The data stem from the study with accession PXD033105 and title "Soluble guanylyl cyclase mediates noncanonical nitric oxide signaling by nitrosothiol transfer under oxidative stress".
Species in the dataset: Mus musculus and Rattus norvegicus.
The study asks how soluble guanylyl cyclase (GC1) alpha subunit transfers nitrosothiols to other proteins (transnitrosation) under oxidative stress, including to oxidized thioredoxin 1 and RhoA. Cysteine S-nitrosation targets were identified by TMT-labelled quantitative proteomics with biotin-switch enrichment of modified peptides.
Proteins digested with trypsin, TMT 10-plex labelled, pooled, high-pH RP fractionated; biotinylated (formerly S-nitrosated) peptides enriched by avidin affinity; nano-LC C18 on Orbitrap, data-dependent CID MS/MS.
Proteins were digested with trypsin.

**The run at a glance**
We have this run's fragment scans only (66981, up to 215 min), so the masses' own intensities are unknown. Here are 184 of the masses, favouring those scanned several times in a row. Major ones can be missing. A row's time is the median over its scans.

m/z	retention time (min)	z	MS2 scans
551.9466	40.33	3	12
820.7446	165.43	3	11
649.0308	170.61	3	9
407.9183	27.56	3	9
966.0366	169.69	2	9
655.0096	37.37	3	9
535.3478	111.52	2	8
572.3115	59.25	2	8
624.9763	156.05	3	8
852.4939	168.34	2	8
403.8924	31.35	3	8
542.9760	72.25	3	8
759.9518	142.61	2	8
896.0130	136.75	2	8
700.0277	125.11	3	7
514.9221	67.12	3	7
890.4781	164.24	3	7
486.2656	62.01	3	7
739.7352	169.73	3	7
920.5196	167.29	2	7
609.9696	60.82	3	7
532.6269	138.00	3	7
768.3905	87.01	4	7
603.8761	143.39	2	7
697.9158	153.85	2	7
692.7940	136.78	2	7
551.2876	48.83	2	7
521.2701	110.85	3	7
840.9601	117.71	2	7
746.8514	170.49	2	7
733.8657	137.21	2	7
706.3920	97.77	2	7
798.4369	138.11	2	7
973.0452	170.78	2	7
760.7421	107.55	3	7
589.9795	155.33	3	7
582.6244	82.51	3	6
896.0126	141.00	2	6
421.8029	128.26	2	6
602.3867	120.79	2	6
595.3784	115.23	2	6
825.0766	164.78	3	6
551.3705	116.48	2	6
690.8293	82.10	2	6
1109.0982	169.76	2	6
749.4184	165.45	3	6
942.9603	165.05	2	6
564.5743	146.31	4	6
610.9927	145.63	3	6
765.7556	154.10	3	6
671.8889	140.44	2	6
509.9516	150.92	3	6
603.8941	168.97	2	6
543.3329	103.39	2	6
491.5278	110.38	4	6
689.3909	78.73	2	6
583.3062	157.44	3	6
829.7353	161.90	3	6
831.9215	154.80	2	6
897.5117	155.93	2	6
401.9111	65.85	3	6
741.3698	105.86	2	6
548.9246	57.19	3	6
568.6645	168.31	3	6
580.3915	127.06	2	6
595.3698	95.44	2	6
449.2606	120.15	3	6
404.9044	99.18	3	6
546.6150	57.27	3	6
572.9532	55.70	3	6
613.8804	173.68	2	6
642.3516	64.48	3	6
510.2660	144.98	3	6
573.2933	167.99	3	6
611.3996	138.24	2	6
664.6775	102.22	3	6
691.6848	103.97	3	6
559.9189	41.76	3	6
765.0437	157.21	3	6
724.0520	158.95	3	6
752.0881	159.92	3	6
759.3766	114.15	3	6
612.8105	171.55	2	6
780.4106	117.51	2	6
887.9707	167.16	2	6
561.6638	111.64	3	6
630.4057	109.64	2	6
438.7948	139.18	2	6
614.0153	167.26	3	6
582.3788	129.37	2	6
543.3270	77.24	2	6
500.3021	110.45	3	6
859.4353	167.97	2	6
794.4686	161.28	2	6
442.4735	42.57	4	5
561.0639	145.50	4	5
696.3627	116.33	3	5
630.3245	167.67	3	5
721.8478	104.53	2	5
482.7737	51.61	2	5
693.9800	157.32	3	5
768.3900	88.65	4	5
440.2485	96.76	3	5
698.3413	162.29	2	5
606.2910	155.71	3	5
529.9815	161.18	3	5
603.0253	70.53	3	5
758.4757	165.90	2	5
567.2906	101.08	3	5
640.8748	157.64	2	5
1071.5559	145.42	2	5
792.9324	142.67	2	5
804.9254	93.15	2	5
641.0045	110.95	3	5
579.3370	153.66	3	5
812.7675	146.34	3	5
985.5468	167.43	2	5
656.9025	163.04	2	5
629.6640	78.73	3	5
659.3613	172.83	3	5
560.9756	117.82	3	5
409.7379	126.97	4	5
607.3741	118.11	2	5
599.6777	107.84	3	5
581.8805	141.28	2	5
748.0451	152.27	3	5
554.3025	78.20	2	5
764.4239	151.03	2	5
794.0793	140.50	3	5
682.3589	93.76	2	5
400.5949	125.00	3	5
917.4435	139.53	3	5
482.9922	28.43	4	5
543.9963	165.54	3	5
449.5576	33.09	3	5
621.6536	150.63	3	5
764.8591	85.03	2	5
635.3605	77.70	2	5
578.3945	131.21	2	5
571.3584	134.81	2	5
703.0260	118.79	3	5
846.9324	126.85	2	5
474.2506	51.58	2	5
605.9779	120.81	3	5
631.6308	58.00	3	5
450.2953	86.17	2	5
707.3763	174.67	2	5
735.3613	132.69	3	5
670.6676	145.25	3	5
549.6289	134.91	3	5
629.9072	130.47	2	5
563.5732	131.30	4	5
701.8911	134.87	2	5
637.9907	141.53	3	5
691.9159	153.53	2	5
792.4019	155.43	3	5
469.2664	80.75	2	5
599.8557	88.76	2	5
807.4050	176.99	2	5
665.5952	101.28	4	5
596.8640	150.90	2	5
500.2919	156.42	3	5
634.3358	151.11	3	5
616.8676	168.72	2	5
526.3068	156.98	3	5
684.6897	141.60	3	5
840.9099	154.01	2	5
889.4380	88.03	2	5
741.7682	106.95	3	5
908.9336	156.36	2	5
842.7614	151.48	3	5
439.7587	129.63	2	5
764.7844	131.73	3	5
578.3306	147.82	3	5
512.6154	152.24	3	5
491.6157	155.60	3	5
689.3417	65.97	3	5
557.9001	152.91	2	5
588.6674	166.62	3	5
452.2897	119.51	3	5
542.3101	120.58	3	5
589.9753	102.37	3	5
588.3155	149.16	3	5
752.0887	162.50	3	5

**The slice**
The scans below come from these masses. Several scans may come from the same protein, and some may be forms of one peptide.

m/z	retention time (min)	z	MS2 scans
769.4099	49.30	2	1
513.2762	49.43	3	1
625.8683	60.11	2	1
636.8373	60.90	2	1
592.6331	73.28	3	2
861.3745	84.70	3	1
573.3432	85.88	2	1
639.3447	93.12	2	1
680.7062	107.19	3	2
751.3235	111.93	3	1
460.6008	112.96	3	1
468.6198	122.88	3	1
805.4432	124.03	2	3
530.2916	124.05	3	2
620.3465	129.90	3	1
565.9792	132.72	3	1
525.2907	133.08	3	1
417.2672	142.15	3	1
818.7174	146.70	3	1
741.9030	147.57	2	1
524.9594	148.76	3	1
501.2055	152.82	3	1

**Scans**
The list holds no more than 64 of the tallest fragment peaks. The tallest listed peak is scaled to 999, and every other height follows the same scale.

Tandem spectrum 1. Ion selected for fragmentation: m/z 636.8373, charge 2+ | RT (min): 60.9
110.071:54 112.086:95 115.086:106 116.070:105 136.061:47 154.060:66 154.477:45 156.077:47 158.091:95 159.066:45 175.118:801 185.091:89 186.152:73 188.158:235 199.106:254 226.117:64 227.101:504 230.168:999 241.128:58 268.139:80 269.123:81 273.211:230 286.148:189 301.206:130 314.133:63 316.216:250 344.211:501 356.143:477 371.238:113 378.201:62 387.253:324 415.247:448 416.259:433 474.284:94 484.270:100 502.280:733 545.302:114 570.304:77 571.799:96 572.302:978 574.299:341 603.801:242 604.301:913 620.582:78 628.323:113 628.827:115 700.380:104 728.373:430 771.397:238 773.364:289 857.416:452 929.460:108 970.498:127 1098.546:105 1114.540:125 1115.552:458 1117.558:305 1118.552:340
Match: [+229.1629]-NASPEEIQR [99%]
Annotated peaks: cleaved tag (230.168), y(1)+ (175.118), b(3)+ (502.280), b(1)+ (344.211), int. PEE (356.143), b(6)+ (857.416), b(2)+ (415.247), y(3)+ (416.259), b(5)+ (728.373), a(2)+ (387.253), a(1)+ (316.216), y(6)+ (771.397), y(2)-NH3+ (286.148), b(7)+ (970.498), p-NH3++ isotope (628.827), y(4)+ (545.302), p-NH3++ (628.323), y(8)+ (929.460), b(8)+ (1098.546), a(5)+ (700.380), b(3)-H2O+ (484.270), R-NH3 immonium (112.086), y(1)-NH3+ (158.091), a(3)+ (474.284), int. SPE (314.133)

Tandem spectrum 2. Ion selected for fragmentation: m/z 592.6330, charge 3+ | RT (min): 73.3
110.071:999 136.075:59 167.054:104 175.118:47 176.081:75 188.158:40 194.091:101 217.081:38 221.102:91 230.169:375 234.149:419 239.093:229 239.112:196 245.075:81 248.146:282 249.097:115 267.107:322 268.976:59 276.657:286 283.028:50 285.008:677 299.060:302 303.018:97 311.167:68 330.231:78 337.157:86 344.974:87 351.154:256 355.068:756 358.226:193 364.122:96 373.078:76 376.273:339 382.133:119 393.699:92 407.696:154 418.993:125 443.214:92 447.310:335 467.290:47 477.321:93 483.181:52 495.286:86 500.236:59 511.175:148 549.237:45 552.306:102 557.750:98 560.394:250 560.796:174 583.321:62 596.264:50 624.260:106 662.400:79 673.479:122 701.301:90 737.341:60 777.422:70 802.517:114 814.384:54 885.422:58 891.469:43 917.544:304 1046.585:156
Match: [+229.1629]-QHGC[+45.9877]LANDANTK[+229.1629] [99%]
Annotated peaks: H immonium (110.071), cleaved tag (230.169), y(1)+ (376.273), b(3)++ (276.657), b(2)++ (248.146), b(4)++ (351.154), b(1)+ (358.226), b(5)++ (407.696), b(3)+ (552.306), b(8)++ (557.750), y(2)+ (477.321), b(6)++ (443.214), b(4)+ (701.301), b(2)+ (495.286), y(4)+ (662.400), a(1)+ (330.231), y(5)+ (777.422), b(7)++ (500.236), b(6)+ (885.422), b(5)+ (814.384), a(2)+ (467.290), b(8)-NH3++ (549.237), y(6)+ (891.469)

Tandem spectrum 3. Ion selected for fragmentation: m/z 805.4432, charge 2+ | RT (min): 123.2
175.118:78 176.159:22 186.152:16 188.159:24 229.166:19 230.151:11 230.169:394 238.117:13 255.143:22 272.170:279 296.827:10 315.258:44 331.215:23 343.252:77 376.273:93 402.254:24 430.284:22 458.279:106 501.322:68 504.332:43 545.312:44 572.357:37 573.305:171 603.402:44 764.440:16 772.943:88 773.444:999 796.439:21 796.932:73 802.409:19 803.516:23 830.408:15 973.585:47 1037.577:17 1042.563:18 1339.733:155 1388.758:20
Match: [+229.1629]-LDDM[+15.9949]SSIVQK[+229.1629] [99%]
Annotated peaks: p-CH4SO++ (773.444), cleaved tag (230.169), b(3)+ (573.305), b(2)+ (458.279), y(1)+ (376.273), b(1)+ (343.252), p-NH3++ (796.932), y(7)-CH4SO+ (973.585), a(1)+ (315.258), y(3)+ (603.402), a(3)+ (545.312), y(2)+ (504.332), y(5)+ (803.516), a(2)+ (430.284), p-H2O++ (796.439), y(7)+ (1037.577), b(6)-CH4SO+ (830.408)

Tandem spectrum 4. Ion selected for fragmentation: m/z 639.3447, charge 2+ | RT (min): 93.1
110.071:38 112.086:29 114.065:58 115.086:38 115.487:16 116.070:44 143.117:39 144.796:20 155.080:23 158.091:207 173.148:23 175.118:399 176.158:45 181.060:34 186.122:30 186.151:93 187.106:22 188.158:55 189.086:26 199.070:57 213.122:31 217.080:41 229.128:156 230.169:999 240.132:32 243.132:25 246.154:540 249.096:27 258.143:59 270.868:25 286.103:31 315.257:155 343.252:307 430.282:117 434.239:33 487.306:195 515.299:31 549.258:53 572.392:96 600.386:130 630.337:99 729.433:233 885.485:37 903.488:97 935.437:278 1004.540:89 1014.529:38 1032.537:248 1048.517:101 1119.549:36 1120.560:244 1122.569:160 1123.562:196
Match: [+229.1629]-ISGLESSEAR [99%]
Annotated peaks: cleaved tag (230.169), y(2)+ (246.154), y(1)+ (175.118), b(1)+ (343.252), y(9)+ (935.437), b(8)+ (1032.537), b(5)+ (729.433), y(1)-NH3+ (158.091), b(3)+ (487.306), y(2)-NH3+ (229.128), a(1)+ (315.257), b(4)+ (600.386), b(2)+ (430.282), p-H2O++ (630.337), b(7)+ (903.488), a(4)+ (572.392), a(8)+ (1004.540), int. SGL (258.143), int. ES-H2O (199.070), y(5)+ (549.258), int. ES (217.080), b(8)-H2O+ (1014.529), b(7)-H2O+ (885.485), int. SGL-H2O (240.132), R-NH3 immonium (112.086), int. ES-CO (189.086), int. LE (243.132)

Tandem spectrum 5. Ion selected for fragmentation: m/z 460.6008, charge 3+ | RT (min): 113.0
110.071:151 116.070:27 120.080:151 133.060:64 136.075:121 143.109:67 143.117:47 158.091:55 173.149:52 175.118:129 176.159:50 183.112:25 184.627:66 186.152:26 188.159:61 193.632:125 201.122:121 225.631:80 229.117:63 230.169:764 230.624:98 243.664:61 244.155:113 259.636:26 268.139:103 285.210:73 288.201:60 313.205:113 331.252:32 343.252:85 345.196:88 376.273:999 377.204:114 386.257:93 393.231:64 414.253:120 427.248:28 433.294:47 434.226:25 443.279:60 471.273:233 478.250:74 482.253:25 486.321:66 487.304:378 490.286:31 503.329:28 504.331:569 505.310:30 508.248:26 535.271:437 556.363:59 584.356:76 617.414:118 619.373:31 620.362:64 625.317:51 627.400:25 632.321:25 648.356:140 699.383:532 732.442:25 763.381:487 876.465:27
Match: [+229.1629]-M[+15.9949]TGLDLQK[+229.1629] [99%]
Annotated peaks: y(1)+ (376.273), cleaved tag (230.169), y(2)+ (504.331), b(5)-CH4SO+ (699.383), b(5)+ (763.381), b(3)+ (535.271), y(2)-NH3+ (487.304), b(3)-CH4SO+ (471.273), b(4)+ (648.356), int. LD-CO (201.122), b(2)-CH4SO+ (414.253), y(3)+ (617.414), b(1)+ (377.204), y(2)-NH3++ (244.155), b(4)-CH4SO+ (584.356), b(2)+ (478.250), y(2)-H2O+ (486.321), a(4)+ (620.362), int. LD (229.117), b(6)+ (876.465), y(4)+ (732.442)

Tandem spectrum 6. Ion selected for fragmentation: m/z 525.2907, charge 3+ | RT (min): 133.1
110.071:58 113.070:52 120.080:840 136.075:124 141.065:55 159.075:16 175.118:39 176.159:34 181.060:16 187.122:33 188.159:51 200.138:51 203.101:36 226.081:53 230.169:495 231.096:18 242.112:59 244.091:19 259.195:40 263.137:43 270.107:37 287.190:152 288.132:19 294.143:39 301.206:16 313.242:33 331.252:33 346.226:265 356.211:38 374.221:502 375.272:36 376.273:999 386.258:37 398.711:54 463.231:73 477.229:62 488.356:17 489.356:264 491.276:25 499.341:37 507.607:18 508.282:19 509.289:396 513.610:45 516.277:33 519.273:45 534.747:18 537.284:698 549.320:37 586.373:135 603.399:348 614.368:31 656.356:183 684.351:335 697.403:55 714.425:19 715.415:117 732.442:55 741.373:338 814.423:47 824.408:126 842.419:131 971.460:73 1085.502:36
Match: [+229.1629]-GSYFGTENLK[+229.1629] [99%]
Annotated peaks: y(1)+ (376.273), F immonium (120.080), b(3)+ (537.284), b(2)+ (374.221), cleaved tag (230.169), a(3)+ (509.289), y(3)+ (603.399), b(5)+ (741.373), b(4)+ (684.351), a(2)+ (346.226), y(2)+ (489.356), a(4)+ (656.356), b(1)+ (287.190), y(3)-NH3+ (586.373), b(6)+ (842.419), b(6)-H2O+ (824.408), Y immonium (136.075), y(4)-NH3+ (715.415), b(7)+ (971.460), y(4)+ (732.442), int. GT-H2O (141.065), int. EN-H2O (226.081), a(6)+ (814.423), b(3)-H2O+ (519.273), a(1)+ (259.195), b(2)-H2O+ (356.211), b(8)+ (1085.502), int. TE-CO (203.101), int. EN (244.091), y(4)-H2O+ (714.425), int. TE (231.096), int. GT (159.075)

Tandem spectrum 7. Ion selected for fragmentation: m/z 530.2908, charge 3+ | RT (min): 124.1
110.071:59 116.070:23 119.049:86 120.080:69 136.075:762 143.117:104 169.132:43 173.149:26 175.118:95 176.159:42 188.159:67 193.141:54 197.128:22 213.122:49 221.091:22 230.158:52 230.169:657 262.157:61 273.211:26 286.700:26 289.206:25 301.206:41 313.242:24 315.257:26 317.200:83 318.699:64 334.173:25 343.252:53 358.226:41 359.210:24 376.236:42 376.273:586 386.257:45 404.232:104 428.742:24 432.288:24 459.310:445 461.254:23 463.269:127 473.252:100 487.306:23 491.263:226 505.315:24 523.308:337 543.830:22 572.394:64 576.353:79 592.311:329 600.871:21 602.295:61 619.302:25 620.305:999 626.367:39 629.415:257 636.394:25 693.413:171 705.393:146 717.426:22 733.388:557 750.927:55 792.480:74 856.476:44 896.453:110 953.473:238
Match: [+229.1629]-SSSEIYGLM[+15.9949]K[+229.1629] [99%]
Annotated peaks: b(4)+ (620.305), Y immonium (136.075), cleaved tag (230.169), y(1)+ (376.273), b(5)+ (733.388), y(2)-CH4SO+ (459.310), y(2)+ (523.308), a(4)+ (592.311), y(4)-CH4SO+ (629.415), b(7)+ (953.473), b(3)+ (491.263), y(4)+ (693.413), a(5)+ (705.393), a(3)+ (463.269), b(6)+ (896.453), b(2)+ (404.232), b(3)-H2O+ (473.252), b(1)+ (317.200), y(5)-CH4SO+ (792.480), y(3)++ (318.699), y(3)-CH4SO+ (572.394), y(2)++ (262.157), b(4)-H2O+ (602.295), y(2)-CH4SO++ (230.158), y(5)+ (856.476), a(2)+ (376.236), y(3)-CH4SO++ (286.700), y(3)+ (636.394), a(1)+ (289.206), int. IYG (334.173), y(5)++ (428.742), int. YG (221.091)

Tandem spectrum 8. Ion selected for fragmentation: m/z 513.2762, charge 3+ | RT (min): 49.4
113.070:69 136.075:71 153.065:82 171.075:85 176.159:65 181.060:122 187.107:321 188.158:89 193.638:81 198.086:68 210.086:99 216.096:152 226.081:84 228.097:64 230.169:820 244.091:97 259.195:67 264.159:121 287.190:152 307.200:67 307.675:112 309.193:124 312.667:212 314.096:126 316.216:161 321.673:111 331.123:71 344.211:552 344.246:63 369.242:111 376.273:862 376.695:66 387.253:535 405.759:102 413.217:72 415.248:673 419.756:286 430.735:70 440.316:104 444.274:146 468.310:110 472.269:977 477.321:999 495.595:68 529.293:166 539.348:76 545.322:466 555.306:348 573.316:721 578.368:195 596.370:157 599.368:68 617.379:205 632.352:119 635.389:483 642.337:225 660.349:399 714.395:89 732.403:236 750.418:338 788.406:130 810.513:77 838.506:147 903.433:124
Match: [+229.1629]-GGAGTSQDGTTK[+229.1629] [99%]
Annotated peaks: y(2)+ (477.321), b(4)+ (472.269), y(1)+ (376.273), cleaved tag (230.169), b(5)+ (573.316), b(3)+ (415.248), b(2)+ (344.211), a(3)+ (387.253), y(4)+ (635.389), a(5)+ (545.322), b(6)+ (660.349), b(5)-H2O+ (555.306), y(5)+ (750.418), y(5)-H2O+ (732.403), b(6)-H2O+ (642.337), y(4)-H2O+ (617.379), y(3)+ (578.368), a(2)+ (316.216), b(1)+ (287.190), int. SQ (216.096), a(4)+ (444.274), b(7)+ (788.406), b(8)+ (903.433), y(4)-H2O++ (309.193), a(6)+ (632.352), int. QD (244.091), int. SQD (331.123), y(6)-H2O++ (430.735), int. SQ-H2O (198.086), a(1)+ (259.195)

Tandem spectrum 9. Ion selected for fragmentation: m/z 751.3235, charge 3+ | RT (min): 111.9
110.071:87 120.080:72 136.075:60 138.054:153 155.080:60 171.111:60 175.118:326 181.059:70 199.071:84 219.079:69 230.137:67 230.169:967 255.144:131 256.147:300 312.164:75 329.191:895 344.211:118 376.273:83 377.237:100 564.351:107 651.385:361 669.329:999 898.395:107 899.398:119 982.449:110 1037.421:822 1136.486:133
Match: [+229.1629]-FEEDDGDVAM[+15.9949]NDPQDGPR [90%]
Annotated peaks: y(6)+ (669.329), cleaved tag (230.169), y(3)+ (329.191), b(7)+ (1037.421), y(1)+ (175.118), b(8)+ (1136.486), y(2)-NH3+ (255.144), y(8)+ isotope (899.398), y(8)+ (898.395), b(1)+ (377.237), y(3)-NH3+ (312.164), F immonium (120.080), int. AM[+15.9949] (219.079), int. GP (155.080), int. VA (171.111)

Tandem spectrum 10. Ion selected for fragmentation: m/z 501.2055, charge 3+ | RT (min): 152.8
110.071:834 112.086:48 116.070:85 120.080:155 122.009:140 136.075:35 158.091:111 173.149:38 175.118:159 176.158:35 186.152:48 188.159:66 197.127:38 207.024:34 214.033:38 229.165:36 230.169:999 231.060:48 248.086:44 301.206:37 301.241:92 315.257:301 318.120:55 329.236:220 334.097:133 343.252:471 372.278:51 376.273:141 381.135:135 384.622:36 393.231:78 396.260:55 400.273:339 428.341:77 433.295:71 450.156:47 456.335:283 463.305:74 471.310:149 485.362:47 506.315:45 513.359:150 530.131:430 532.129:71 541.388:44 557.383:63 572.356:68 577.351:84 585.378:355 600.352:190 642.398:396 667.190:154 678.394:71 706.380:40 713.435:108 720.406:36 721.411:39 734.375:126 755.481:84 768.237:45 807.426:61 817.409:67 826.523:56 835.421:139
Match: [+229.1629]-IIEC[+45.9877]THC[+45.9877]GC[+45.9877]R [99%]
Annotated peaks: cleaved tag (230.169), H immonium (110.071), b(1)+ (343.252), y(4)+ (530.131), b(3)+ (585.378), a(1)+ (315.257), b(2)+ (456.335), y(1)+ (175.118), y(5)+ (667.190), b(5)+ (835.421), y(3)+ (381.135), y(5)++ (334.097), b(4)+ (734.375), y(1)-NH3+ (158.091), a(2)+ (428.341), b(5)-H2O+ (817.409), a(3)+ (557.383), a(5)+ (807.426), R-NH3 immonium (112.086), y(6)+ (768.237), a(4)+ (706.380), y(6)++ (384.622), int. C[+45.9877]G (207.024)
Likely co-fragmented peptide: [+229.1629]-LQEILTNSK[+229.1629], charge 3, m/z 501.97; its peaks: y(1)+ (376.273), y(2)+ (463.305), b(2)+ (471.310), y(3)+ (577.351), b(3)+ (600.352), y(4)+ (678.394), b(4)+ (713.435), b(5)+ (826.523)

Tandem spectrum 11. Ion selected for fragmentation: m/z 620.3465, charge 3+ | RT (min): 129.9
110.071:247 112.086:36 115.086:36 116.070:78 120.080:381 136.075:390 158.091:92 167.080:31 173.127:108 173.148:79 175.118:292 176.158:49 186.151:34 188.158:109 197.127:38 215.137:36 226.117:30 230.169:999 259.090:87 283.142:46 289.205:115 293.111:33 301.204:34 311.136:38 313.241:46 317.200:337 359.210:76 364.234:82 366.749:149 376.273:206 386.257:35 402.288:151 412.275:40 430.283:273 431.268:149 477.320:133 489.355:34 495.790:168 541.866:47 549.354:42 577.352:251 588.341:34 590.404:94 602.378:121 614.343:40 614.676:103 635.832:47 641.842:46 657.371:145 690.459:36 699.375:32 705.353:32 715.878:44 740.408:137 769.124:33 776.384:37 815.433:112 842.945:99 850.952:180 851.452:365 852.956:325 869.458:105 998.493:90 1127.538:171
Match: [+229.1629]-SIFYEEEISK[+229.1629]R [99%]
Annotated peaks: cleaved tag (230.169), Y immonium (136.075), F immonium (120.080), b(5)-H2O+ (851.452), b(1)+ (317.200), y(1)+ (175.118), b(2)+ (430.283), b(3)+ (577.352), b(7)+ (1127.538), y(6)++ (495.790), a(2)+ (402.288), y(4)++ (366.749), y(5)++ (431.268), b(4)+ (740.408), y(3)-NH3+ (602.378), a(1)+ (289.205), b(5)+ (869.458), y(1)-NH3+ (158.091), b(6)+ (998.493), int. EE (259.090), y(8)++ (641.842), int. FY-CO (283.142), a(3)+ (549.354), b(2)-H2O+ (412.275), p-H2O+++ (614.343), int. FY (311.136), R-NH3 immonium (112.086), y(3)-H2O++ (301.204), int. YE (293.111)

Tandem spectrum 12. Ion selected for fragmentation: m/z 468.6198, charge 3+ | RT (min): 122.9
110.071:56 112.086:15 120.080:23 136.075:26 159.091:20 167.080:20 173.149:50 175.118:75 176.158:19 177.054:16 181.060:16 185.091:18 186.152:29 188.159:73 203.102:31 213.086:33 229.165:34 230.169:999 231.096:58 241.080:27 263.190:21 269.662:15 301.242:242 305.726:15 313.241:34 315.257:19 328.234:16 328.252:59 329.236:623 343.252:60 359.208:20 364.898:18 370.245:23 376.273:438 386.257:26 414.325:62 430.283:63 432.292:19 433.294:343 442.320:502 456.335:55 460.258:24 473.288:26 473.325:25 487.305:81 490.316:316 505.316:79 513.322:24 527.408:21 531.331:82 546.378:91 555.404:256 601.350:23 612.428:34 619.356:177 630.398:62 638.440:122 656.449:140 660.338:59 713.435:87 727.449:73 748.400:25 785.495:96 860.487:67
Match: [+229.1629]-VLLTEENK[+229.1629] [99%]
Annotated peaks: cleaved tag (230.169), b(1)+ (329.236), b(2)+ (442.320), y(1)+ (376.273), y(2)+ (490.316), b(3)+ (555.404), a(1)+ (301.242), y(3)+ (619.356), b(4)+ (656.449), b(4)-H2O+ (638.440), b(5)+ (785.495), a(2)+ (414.325), int. TE (231.096), int. TE-H2O (213.086), int. TE-CO (203.102), y(2)-NH3+ (473.288), y(4)+ (748.400), y(3)-H2O+ (601.350), a(3)+ (527.408), y(7)+++ (359.208)

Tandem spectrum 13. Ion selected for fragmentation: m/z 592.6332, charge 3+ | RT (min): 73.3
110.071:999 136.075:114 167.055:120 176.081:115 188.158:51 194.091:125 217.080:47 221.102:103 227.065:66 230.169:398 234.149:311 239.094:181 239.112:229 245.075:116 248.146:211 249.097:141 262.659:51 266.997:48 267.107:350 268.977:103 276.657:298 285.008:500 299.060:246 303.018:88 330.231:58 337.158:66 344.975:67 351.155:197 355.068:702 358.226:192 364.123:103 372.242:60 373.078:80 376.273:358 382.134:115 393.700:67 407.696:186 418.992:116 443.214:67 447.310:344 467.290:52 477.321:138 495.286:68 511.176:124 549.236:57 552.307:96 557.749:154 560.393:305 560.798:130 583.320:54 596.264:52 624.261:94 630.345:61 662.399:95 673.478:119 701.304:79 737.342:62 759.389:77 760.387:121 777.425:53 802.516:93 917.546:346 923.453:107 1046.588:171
Same precursor as scan 2 and at about the same time. Recurring here: scan 2's b(4)++, b(5)++, b(6)++, b(8)++, y(1)+, y(2)+, y(4)+ and y(5)+.
Match: [+229.1629]-QHGC[+45.9877]LANDANTK[+229.1629] [99%]
Annotated peaks: H immonium (110.071), cleaved tag (230.169), y(1)+ (376.273), b(3)++ (276.657), b(2)++ (248.146), b(4)++ (351.155), b(1)+ (358.226), b(5)++ (407.696), b(8)++ (557.749), y(2)+ (477.321), b(3)+ (552.307), y(4)+ (662.399), b(4)+ (701.304), b(2)+ (495.286), b(6)++ (443.214), a(1)+ (330.231), b(8)-NH3++ (549.236), y(5)+ (777.425), a(2)+ (467.290)

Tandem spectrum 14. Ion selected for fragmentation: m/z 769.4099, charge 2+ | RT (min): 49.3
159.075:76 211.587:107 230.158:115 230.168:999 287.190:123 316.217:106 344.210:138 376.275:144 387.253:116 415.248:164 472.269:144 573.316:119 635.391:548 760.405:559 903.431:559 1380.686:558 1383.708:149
Same neutral mass as scan 8, at another charge and at about the same time. Shared peaks include that scan's b(1)+, b(2)+, b(3)+, b(4)+, b(5)+, b(8)+, y(1)+ and y(4)+.
Match: [+229.1629]-GGAGTSQDGTTK[+229.1629] [99%]
Annotated peaks: cleaved tag (230.168), p-H2O++ (760.405), b(8)+ (903.431), y(4)+ (635.391), b(3)+ (415.248), b(4)+ (472.269), y(1)+ (376.275), b(2)+ (344.210), b(1)+ (287.190), b(5)+ (573.316), a(3)+ (387.253), a(2)+ (316.217), int. GT (159.075)

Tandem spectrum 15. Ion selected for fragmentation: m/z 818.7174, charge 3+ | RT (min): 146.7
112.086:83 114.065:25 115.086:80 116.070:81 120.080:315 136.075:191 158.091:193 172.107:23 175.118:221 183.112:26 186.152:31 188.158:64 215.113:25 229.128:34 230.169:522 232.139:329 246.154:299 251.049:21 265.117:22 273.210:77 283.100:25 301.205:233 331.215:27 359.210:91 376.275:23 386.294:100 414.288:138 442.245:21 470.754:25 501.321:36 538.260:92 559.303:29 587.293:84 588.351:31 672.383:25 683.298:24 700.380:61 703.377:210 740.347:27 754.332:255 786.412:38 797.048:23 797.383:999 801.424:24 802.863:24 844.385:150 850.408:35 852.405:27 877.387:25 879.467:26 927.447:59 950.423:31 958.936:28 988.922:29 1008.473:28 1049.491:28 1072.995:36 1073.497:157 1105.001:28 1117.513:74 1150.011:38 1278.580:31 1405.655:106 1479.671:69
Match: [+229.1629]-AISSDM[+15.9949]FFGREVDSEYEAR [99%]
Annotated peaks: p-CH4SO+++ (797.383), cleaved tag (230.169), F immonium (120.080), y(2)+ (246.154), y(6)+ (754.332), b(1)+ (301.205), y(1)+ (175.118), b(5)+ (703.377), y(1)-NH3+ (158.091), Y immonium (136.075), b(2)+ (414.288), a(2)+ (386.294), y(4)+ (538.260), R-NH3 immonium (112.086), a(1)+ (273.210), b(6)-CH4SO+ (786.412), b(3)+ (501.321), b(6)+ (850.408), y(2)-NH3+ (229.128), y(8)-H2O+ (950.423), b(4)+ (588.351), b(17)++ (1105.001), b(15)++ (958.936), y(13)++ (802.863)
Likely co-fragmented peptide: [+229.1629]-EGGGGITC[+45.9877]VLQDGR, charge 2, m/z 818.90; its peaks: y(2)+ (232.139), b(5)+ (587.293), b(6)+ (700.380), b(7)+ (801.424), b(9)+ (1049.491), y(13)+ (1278.580), b(12)+ (1405.655)

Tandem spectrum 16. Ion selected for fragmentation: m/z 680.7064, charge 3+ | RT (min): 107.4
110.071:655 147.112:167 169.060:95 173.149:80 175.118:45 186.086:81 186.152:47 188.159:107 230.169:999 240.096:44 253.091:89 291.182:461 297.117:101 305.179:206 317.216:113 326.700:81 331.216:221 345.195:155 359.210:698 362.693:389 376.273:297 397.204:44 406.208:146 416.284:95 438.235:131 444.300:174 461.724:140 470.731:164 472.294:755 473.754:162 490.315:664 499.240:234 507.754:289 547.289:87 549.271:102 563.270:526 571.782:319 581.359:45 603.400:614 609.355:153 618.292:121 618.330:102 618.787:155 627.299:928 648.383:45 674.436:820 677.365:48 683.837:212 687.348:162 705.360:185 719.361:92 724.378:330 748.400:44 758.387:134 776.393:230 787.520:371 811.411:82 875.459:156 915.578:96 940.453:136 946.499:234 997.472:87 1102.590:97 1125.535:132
Match: [+229.1629]-ELHDSEGQQLALNK[+229.1629] [99%]
Annotated peaks: cleaved tag (230.169), b(9)++ (627.299), y(4)+ (674.436), b(2)+ (472.294), b(1)+ (359.210), y(2)+ (490.315), H immonium (110.071), y(3)+ (603.400), b(8)++ (563.270), b(4)++ (362.693), y(5)+ (787.520), b(4)+ (724.378), y(1)+ (376.273), b(7)++ (499.240), y(12)-NH3++ (776.393), a(1)+ (331.216), b(10)++ (683.837), b(3)++ (305.179), a(2)+ (444.300), b(6)++ (470.731), b(9)-NH3++ (618.787), b(3)+ (609.355), b(5)++ (406.208), b(6)-H2O++ (461.724), b(6)+ (940.453), b(8)+ (1125.535), b(9)-H2O++ (618.292), y(6)+ (915.578), b(11)++ (719.361), int. HD (253.091), b(7)+ (997.472), b(5)+ (811.411), int. GQ (186.086), a(3)+ (581.359), b(5)-H2O++ (397.204)

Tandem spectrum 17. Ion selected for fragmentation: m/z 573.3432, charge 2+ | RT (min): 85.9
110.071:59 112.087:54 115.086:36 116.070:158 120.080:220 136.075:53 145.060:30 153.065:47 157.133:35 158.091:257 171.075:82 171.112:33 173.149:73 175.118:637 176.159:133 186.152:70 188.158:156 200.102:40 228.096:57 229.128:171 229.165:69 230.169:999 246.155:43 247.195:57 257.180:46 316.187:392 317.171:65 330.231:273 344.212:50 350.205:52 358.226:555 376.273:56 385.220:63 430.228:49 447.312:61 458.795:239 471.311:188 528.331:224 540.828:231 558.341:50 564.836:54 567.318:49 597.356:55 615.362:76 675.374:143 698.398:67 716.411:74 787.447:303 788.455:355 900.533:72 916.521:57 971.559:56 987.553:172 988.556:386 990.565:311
Match: [+229.1629]-QLGSTALAR [99%]
Annotated peaks: cleaved tag (230.169), y(1)+ (175.118), b(1)+ (358.226), y(8)+ (788.455), b(6)+ (787.447), a(1)+ (330.231), y(1)-NH3+ (158.091), b(3)+ (528.331), b(2)+ (471.311), y(2)-NH3+ (229.128), y(7)+ (675.374), b(4)+ (615.362), b(5)+ (716.411), b(7)+ (900.533), b(5)-H2O+ (698.398), b(8)+ (971.559), b(4)-H2O+ (597.356), R-NH3 immonium (112.087), y(2)+ (246.155), int. LG (171.112), int. GS (145.060)

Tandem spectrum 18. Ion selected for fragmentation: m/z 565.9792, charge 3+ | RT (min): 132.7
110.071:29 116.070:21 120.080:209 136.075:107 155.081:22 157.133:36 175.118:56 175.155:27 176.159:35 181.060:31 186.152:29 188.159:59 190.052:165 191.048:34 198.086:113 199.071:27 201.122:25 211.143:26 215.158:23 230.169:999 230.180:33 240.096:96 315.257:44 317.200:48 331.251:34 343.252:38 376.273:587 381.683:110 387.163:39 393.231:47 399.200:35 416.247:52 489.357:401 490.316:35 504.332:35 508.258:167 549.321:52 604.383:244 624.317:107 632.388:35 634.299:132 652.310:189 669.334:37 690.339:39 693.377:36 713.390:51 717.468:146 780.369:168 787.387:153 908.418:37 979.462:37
Match: [+229.1629]-YDGSQQALDLK[+229.1629] [99%]
Annotated peaks: cleaved tag (230.169), y(1)+ (376.273), y(2)+ (489.357), y(3)+ (604.383), b(4)+ (652.310), b(5)+ (780.369), b(2)+ (508.258), y(4)+ (717.468), b(4)-H2O+ (634.299), a(4)+ (624.317), Y immonium (136.075), b(1)+ (393.231), b(7)+ (979.462), b(6)+ (908.418)

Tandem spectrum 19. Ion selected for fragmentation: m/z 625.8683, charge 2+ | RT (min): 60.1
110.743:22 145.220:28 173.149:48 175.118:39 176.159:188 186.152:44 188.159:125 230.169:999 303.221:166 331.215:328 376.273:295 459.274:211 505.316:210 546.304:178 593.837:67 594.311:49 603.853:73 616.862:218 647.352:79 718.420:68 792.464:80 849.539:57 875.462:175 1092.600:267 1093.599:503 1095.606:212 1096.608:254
Match: [+229.1629]-TQSTVEK[+229.1629] [99%]
Annotated peaks: cleaved tag (230.169), b(1)+ (331.215), y(1)+ (376.273), p-H2O++ (616.862), b(2)+ (459.274), y(2)+ (505.316), b(3)+ (546.304), b(6)+ (875.462), a(1)+ (303.221), y(5)+ (792.464), b(4)+ (647.352)

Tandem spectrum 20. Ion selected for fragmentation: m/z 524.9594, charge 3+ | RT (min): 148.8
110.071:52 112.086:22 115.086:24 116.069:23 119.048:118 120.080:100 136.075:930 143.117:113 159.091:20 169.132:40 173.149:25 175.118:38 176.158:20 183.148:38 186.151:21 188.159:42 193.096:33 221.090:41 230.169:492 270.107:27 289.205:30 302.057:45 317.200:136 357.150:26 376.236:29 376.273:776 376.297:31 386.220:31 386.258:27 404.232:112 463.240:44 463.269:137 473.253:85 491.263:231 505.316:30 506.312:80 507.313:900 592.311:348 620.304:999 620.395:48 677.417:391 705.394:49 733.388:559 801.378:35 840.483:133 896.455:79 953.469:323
Compared with scan 7, the neutral mass is about 15.99 Da lighter. The peaks in common include that scan's b(1)+, b(2)+, b(3)+, b(4)+, b(5)+, b(6)+, b(7)+ and y(1)+. Shifted by that mass: that scan's y(2)+ to 507.313, y(3)+ to 620.395, y(4)+ to 677.417, y(5)+ to 840.483.
Match: [+229.1629]-SSSEIYGLMK[+229.1629] [99%]
Annotated peaks: b(4)+ (620.304), Y immonium (136.075), y(2)+ (507.313), y(1)+ (376.273), b(5)+ (733.388), cleaved tag (230.169), y(4)+ (677.417), a(4)+ (592.311), b(7)+ (953.469), b(3)+ (491.263), a(3)+ (463.269), b(1)+ (317.200), y(5)+ (840.483), b(2)+ (404.232), b(3)-H2O+ (473.253), b(6)+ (896.455), a(5)+ (705.394), y(3)+ (620.395), int. YG (221.090), int. YG-CO (193.096), b(2)-H2O+ (386.220), a(1)+ (289.205), a(2)+ (376.236)

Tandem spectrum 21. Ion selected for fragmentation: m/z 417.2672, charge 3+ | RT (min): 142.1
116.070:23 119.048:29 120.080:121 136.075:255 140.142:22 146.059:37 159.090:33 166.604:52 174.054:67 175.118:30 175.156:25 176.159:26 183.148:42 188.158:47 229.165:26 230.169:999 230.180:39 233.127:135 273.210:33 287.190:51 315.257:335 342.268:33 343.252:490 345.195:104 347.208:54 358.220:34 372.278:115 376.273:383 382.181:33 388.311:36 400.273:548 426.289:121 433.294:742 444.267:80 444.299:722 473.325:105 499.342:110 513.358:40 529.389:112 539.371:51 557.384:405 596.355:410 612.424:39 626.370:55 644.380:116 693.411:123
Match: [+229.1629]-ITIPYGK[+229.1629] [99%]
Annotated peaks: cleaved tag (230.169), y(2)+ (433.294), b(2)+ (444.299), b(1)+ (343.252), y(3)+ (596.355), b(3)+ (557.384), y(1)+ (376.273), a(1)+ (315.257), Y immonium (136.075), y(4)+ (693.411), b(2)-H2O+ (426.289), a(3)+ (529.389), y(4)++ (347.208), b(3)-H2O+ (539.371)

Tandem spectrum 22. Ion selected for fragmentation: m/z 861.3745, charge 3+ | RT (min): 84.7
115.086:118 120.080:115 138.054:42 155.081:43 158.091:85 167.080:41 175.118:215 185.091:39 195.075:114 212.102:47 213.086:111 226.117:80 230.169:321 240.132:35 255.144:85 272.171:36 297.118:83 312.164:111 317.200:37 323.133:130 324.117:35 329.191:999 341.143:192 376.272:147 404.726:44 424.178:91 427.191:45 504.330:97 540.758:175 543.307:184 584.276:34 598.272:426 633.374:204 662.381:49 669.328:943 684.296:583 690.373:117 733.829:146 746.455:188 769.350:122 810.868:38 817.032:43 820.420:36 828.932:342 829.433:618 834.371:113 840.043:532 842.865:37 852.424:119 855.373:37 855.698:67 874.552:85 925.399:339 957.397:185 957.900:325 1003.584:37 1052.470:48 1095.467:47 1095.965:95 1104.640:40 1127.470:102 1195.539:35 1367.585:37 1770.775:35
Compared with scan 9, the neutral mass is about 330.15 Da heavier. Shared peaks include scan 9's y(1)+, y(3)+ and y(6)+. Moved by the same mass: that scan's b(7)+ to 1367.585 (b(10)+ here).
Match: [+229.1629]-SSRFEEDDGDVAM[+15.9949]NDPQDGPR [99%]
Annotated peaks: y(3)+ (329.191), y(6)+ (669.328), b(10)++ (684.296), p-CH4SO+++ (840.043), b(8)++ (598.272), b(15)++ isotope (957.900), cleaved tag (230.169), y(1)+ (175.118), int. DPQ (341.143), b(15)++ (957.397), b(3)-NH3+ (543.307), b(7)++ (540.758), b(11)++ (733.829), b(12)++ (769.350), b(4)-NH3+ (690.373), F immonium (120.080), y(3)-NH3+ (312.164), int. DP (213.086), b(18)++ (1127.470), y(2)-NH3+ (255.144), y(1)-NH3+ (158.091), int. PQ (226.117), p-NH3+++ (855.698), y(10)-CH4SO+ (1052.470), y(4)-NH3+ (427.191), int. GP (155.081), int. DP-CO (185.091), b(13)++ (842.865), b(1)+ (317.200), p-H2O+++ (855.373), b(10)+ (1367.585), y(2)+ (272.171), b(8)+ (1195.539)

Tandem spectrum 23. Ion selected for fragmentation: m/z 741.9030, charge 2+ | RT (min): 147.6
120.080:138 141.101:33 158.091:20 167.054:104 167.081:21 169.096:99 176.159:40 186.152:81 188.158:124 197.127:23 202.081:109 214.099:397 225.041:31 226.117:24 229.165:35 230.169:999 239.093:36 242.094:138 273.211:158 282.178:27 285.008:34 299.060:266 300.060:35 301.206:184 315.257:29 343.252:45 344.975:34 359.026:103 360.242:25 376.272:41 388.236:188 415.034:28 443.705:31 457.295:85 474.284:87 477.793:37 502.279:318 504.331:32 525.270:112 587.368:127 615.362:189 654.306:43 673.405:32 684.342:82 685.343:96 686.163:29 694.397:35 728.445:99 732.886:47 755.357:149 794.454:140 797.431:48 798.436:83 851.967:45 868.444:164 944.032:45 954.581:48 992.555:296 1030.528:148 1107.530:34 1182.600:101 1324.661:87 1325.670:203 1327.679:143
Match: [+229.1629]-ASNILTEC[+45.9877]K[+229.1629] [50%] or [+229.1629]-ASNIITEC[+45.9877]K[+229.1629] [50%]
Annotated peaks for the first candidate: cleaved tag (230.169), b(3)+ (502.279), b(4)+ (615.362), b(2)+ (388.236), b(1)+ (301.206), y(5)+ (868.444), a(1)+ (273.211), y(4)+ (755.357), a(4)+ (587.368), y(2)+ (525.270), y(8)+ (1182.600), b(5)+ (728.445), a(3)+ (474.284), y(3)+ (654.306), y(1)+ (376.272), b(8)+ (1107.530), a(2)+ (360.242)

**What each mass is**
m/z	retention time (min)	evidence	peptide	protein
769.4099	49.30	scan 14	[+229.1629]-GGAGTSQDGTTK[+229.1629]	Nxf1
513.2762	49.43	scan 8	[+229.1629]-GGAGTSQDGTTK[+229.1629]	Nxf1
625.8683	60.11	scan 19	[+229.1629]-TQSTVEK[+229.1629]	Gk
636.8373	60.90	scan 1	[+229.1629]-NASPEEIQR	Nxf1
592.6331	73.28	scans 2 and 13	[+229.1629]-QHGC[+45.9877]LANDANTK[+229.1629]	Arfgap2
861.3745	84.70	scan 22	[+229.1629]-SSRFEEDDGDVAM[+15.9949]NDPQDGPR	Nxf1
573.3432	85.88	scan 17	[+229.1629]-QLGSTALAR	Arfgap2
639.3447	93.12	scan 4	[+229.1629]-ISGLESSEAR	Arfgap2
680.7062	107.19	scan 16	[+229.1629]-ELHDSEGQQLALNK[+229.1629]	Cdc42bpa
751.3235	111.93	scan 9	[+229.1629]-FEEDDGDVAM[+15.9949]NDPQDGPR	Nxf1
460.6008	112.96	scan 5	[+229.1629]-M[+15.9949]TGLDLQK[+229.1629]	Mrps22
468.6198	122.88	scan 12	[+229.1629]-VLLTEENK[+229.1629]	Cdc42bpa
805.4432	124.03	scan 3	[+229.1629]-LDDM[+15.9949]SSIVQK[+229.1629]	Nxf1
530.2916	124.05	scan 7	[+229.1629]-SSSEIYGLM[+15.9949]K[+229.1629]	Gk
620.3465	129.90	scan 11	[+229.1629]-SIFYEEEISK[+229.1629]R	Cdc42bpa
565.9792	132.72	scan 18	[+229.1629]-YDGSQQALDLK[+229.1629]	Nxf1
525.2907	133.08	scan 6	[+229.1629]-GSYFGTENLK[+229.1629]	Nxf1
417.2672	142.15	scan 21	[+229.1629]-ITIPYGK[+229.1629]	Nxf1
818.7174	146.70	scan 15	[+229.1629]-AISSDM[+15.9949]FFGREVDSEYEAR	Arfgap2
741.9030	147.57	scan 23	[+229.1629]-ASNILTEC[+45.9877]K[+229.1629] (I or L uncertain)	Cdc42bpa
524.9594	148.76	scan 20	[+229.1629]-SSSEIYGLMK[+229.1629]	Gk
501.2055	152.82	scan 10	[+229.1629]-IIEC[+45.9877]THC[+45.9877]GC[+45.9877]R	Bud31

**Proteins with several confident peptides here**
- Scans 1, 3, 6, 8, 9, 14, 18, 21 and 22: 8 peptides of Nuclear RNA export factor 1 (Nxf1, O88984, Rattus norvegicus). These scans cover residues 48-68, 105-116, 121-127, 219-229, 279-288, 374-383 and 537-545 of its 618 residues.
- Scans 2, 4, 13, 15 and 17: 4 peptides of ADP-ribosylation factor GTPase-activating protein 2 (Arfgap2, Q3MID3, Rattus norvegicus). These scans cover residues 94-105, 120-128, 412-421 and 429-447 of its 520 residues.
- Scans 7, 19 and 20: 2 peptides of Glycerol kinase (Gk, Q63060, Rattus norvegicus). These scans cover residues 119-125 and 235-244 of its 559 residues.
- Scans 11, 12, 16 and 23: 4 peptides of Serine/threonine-protein kinase MRCK alpha (Cdc42bpa, O54874, Rattus norvegicus). These scans cover residues 697-707, 721-734, 770-777 and 905-913 of its 1732 residues.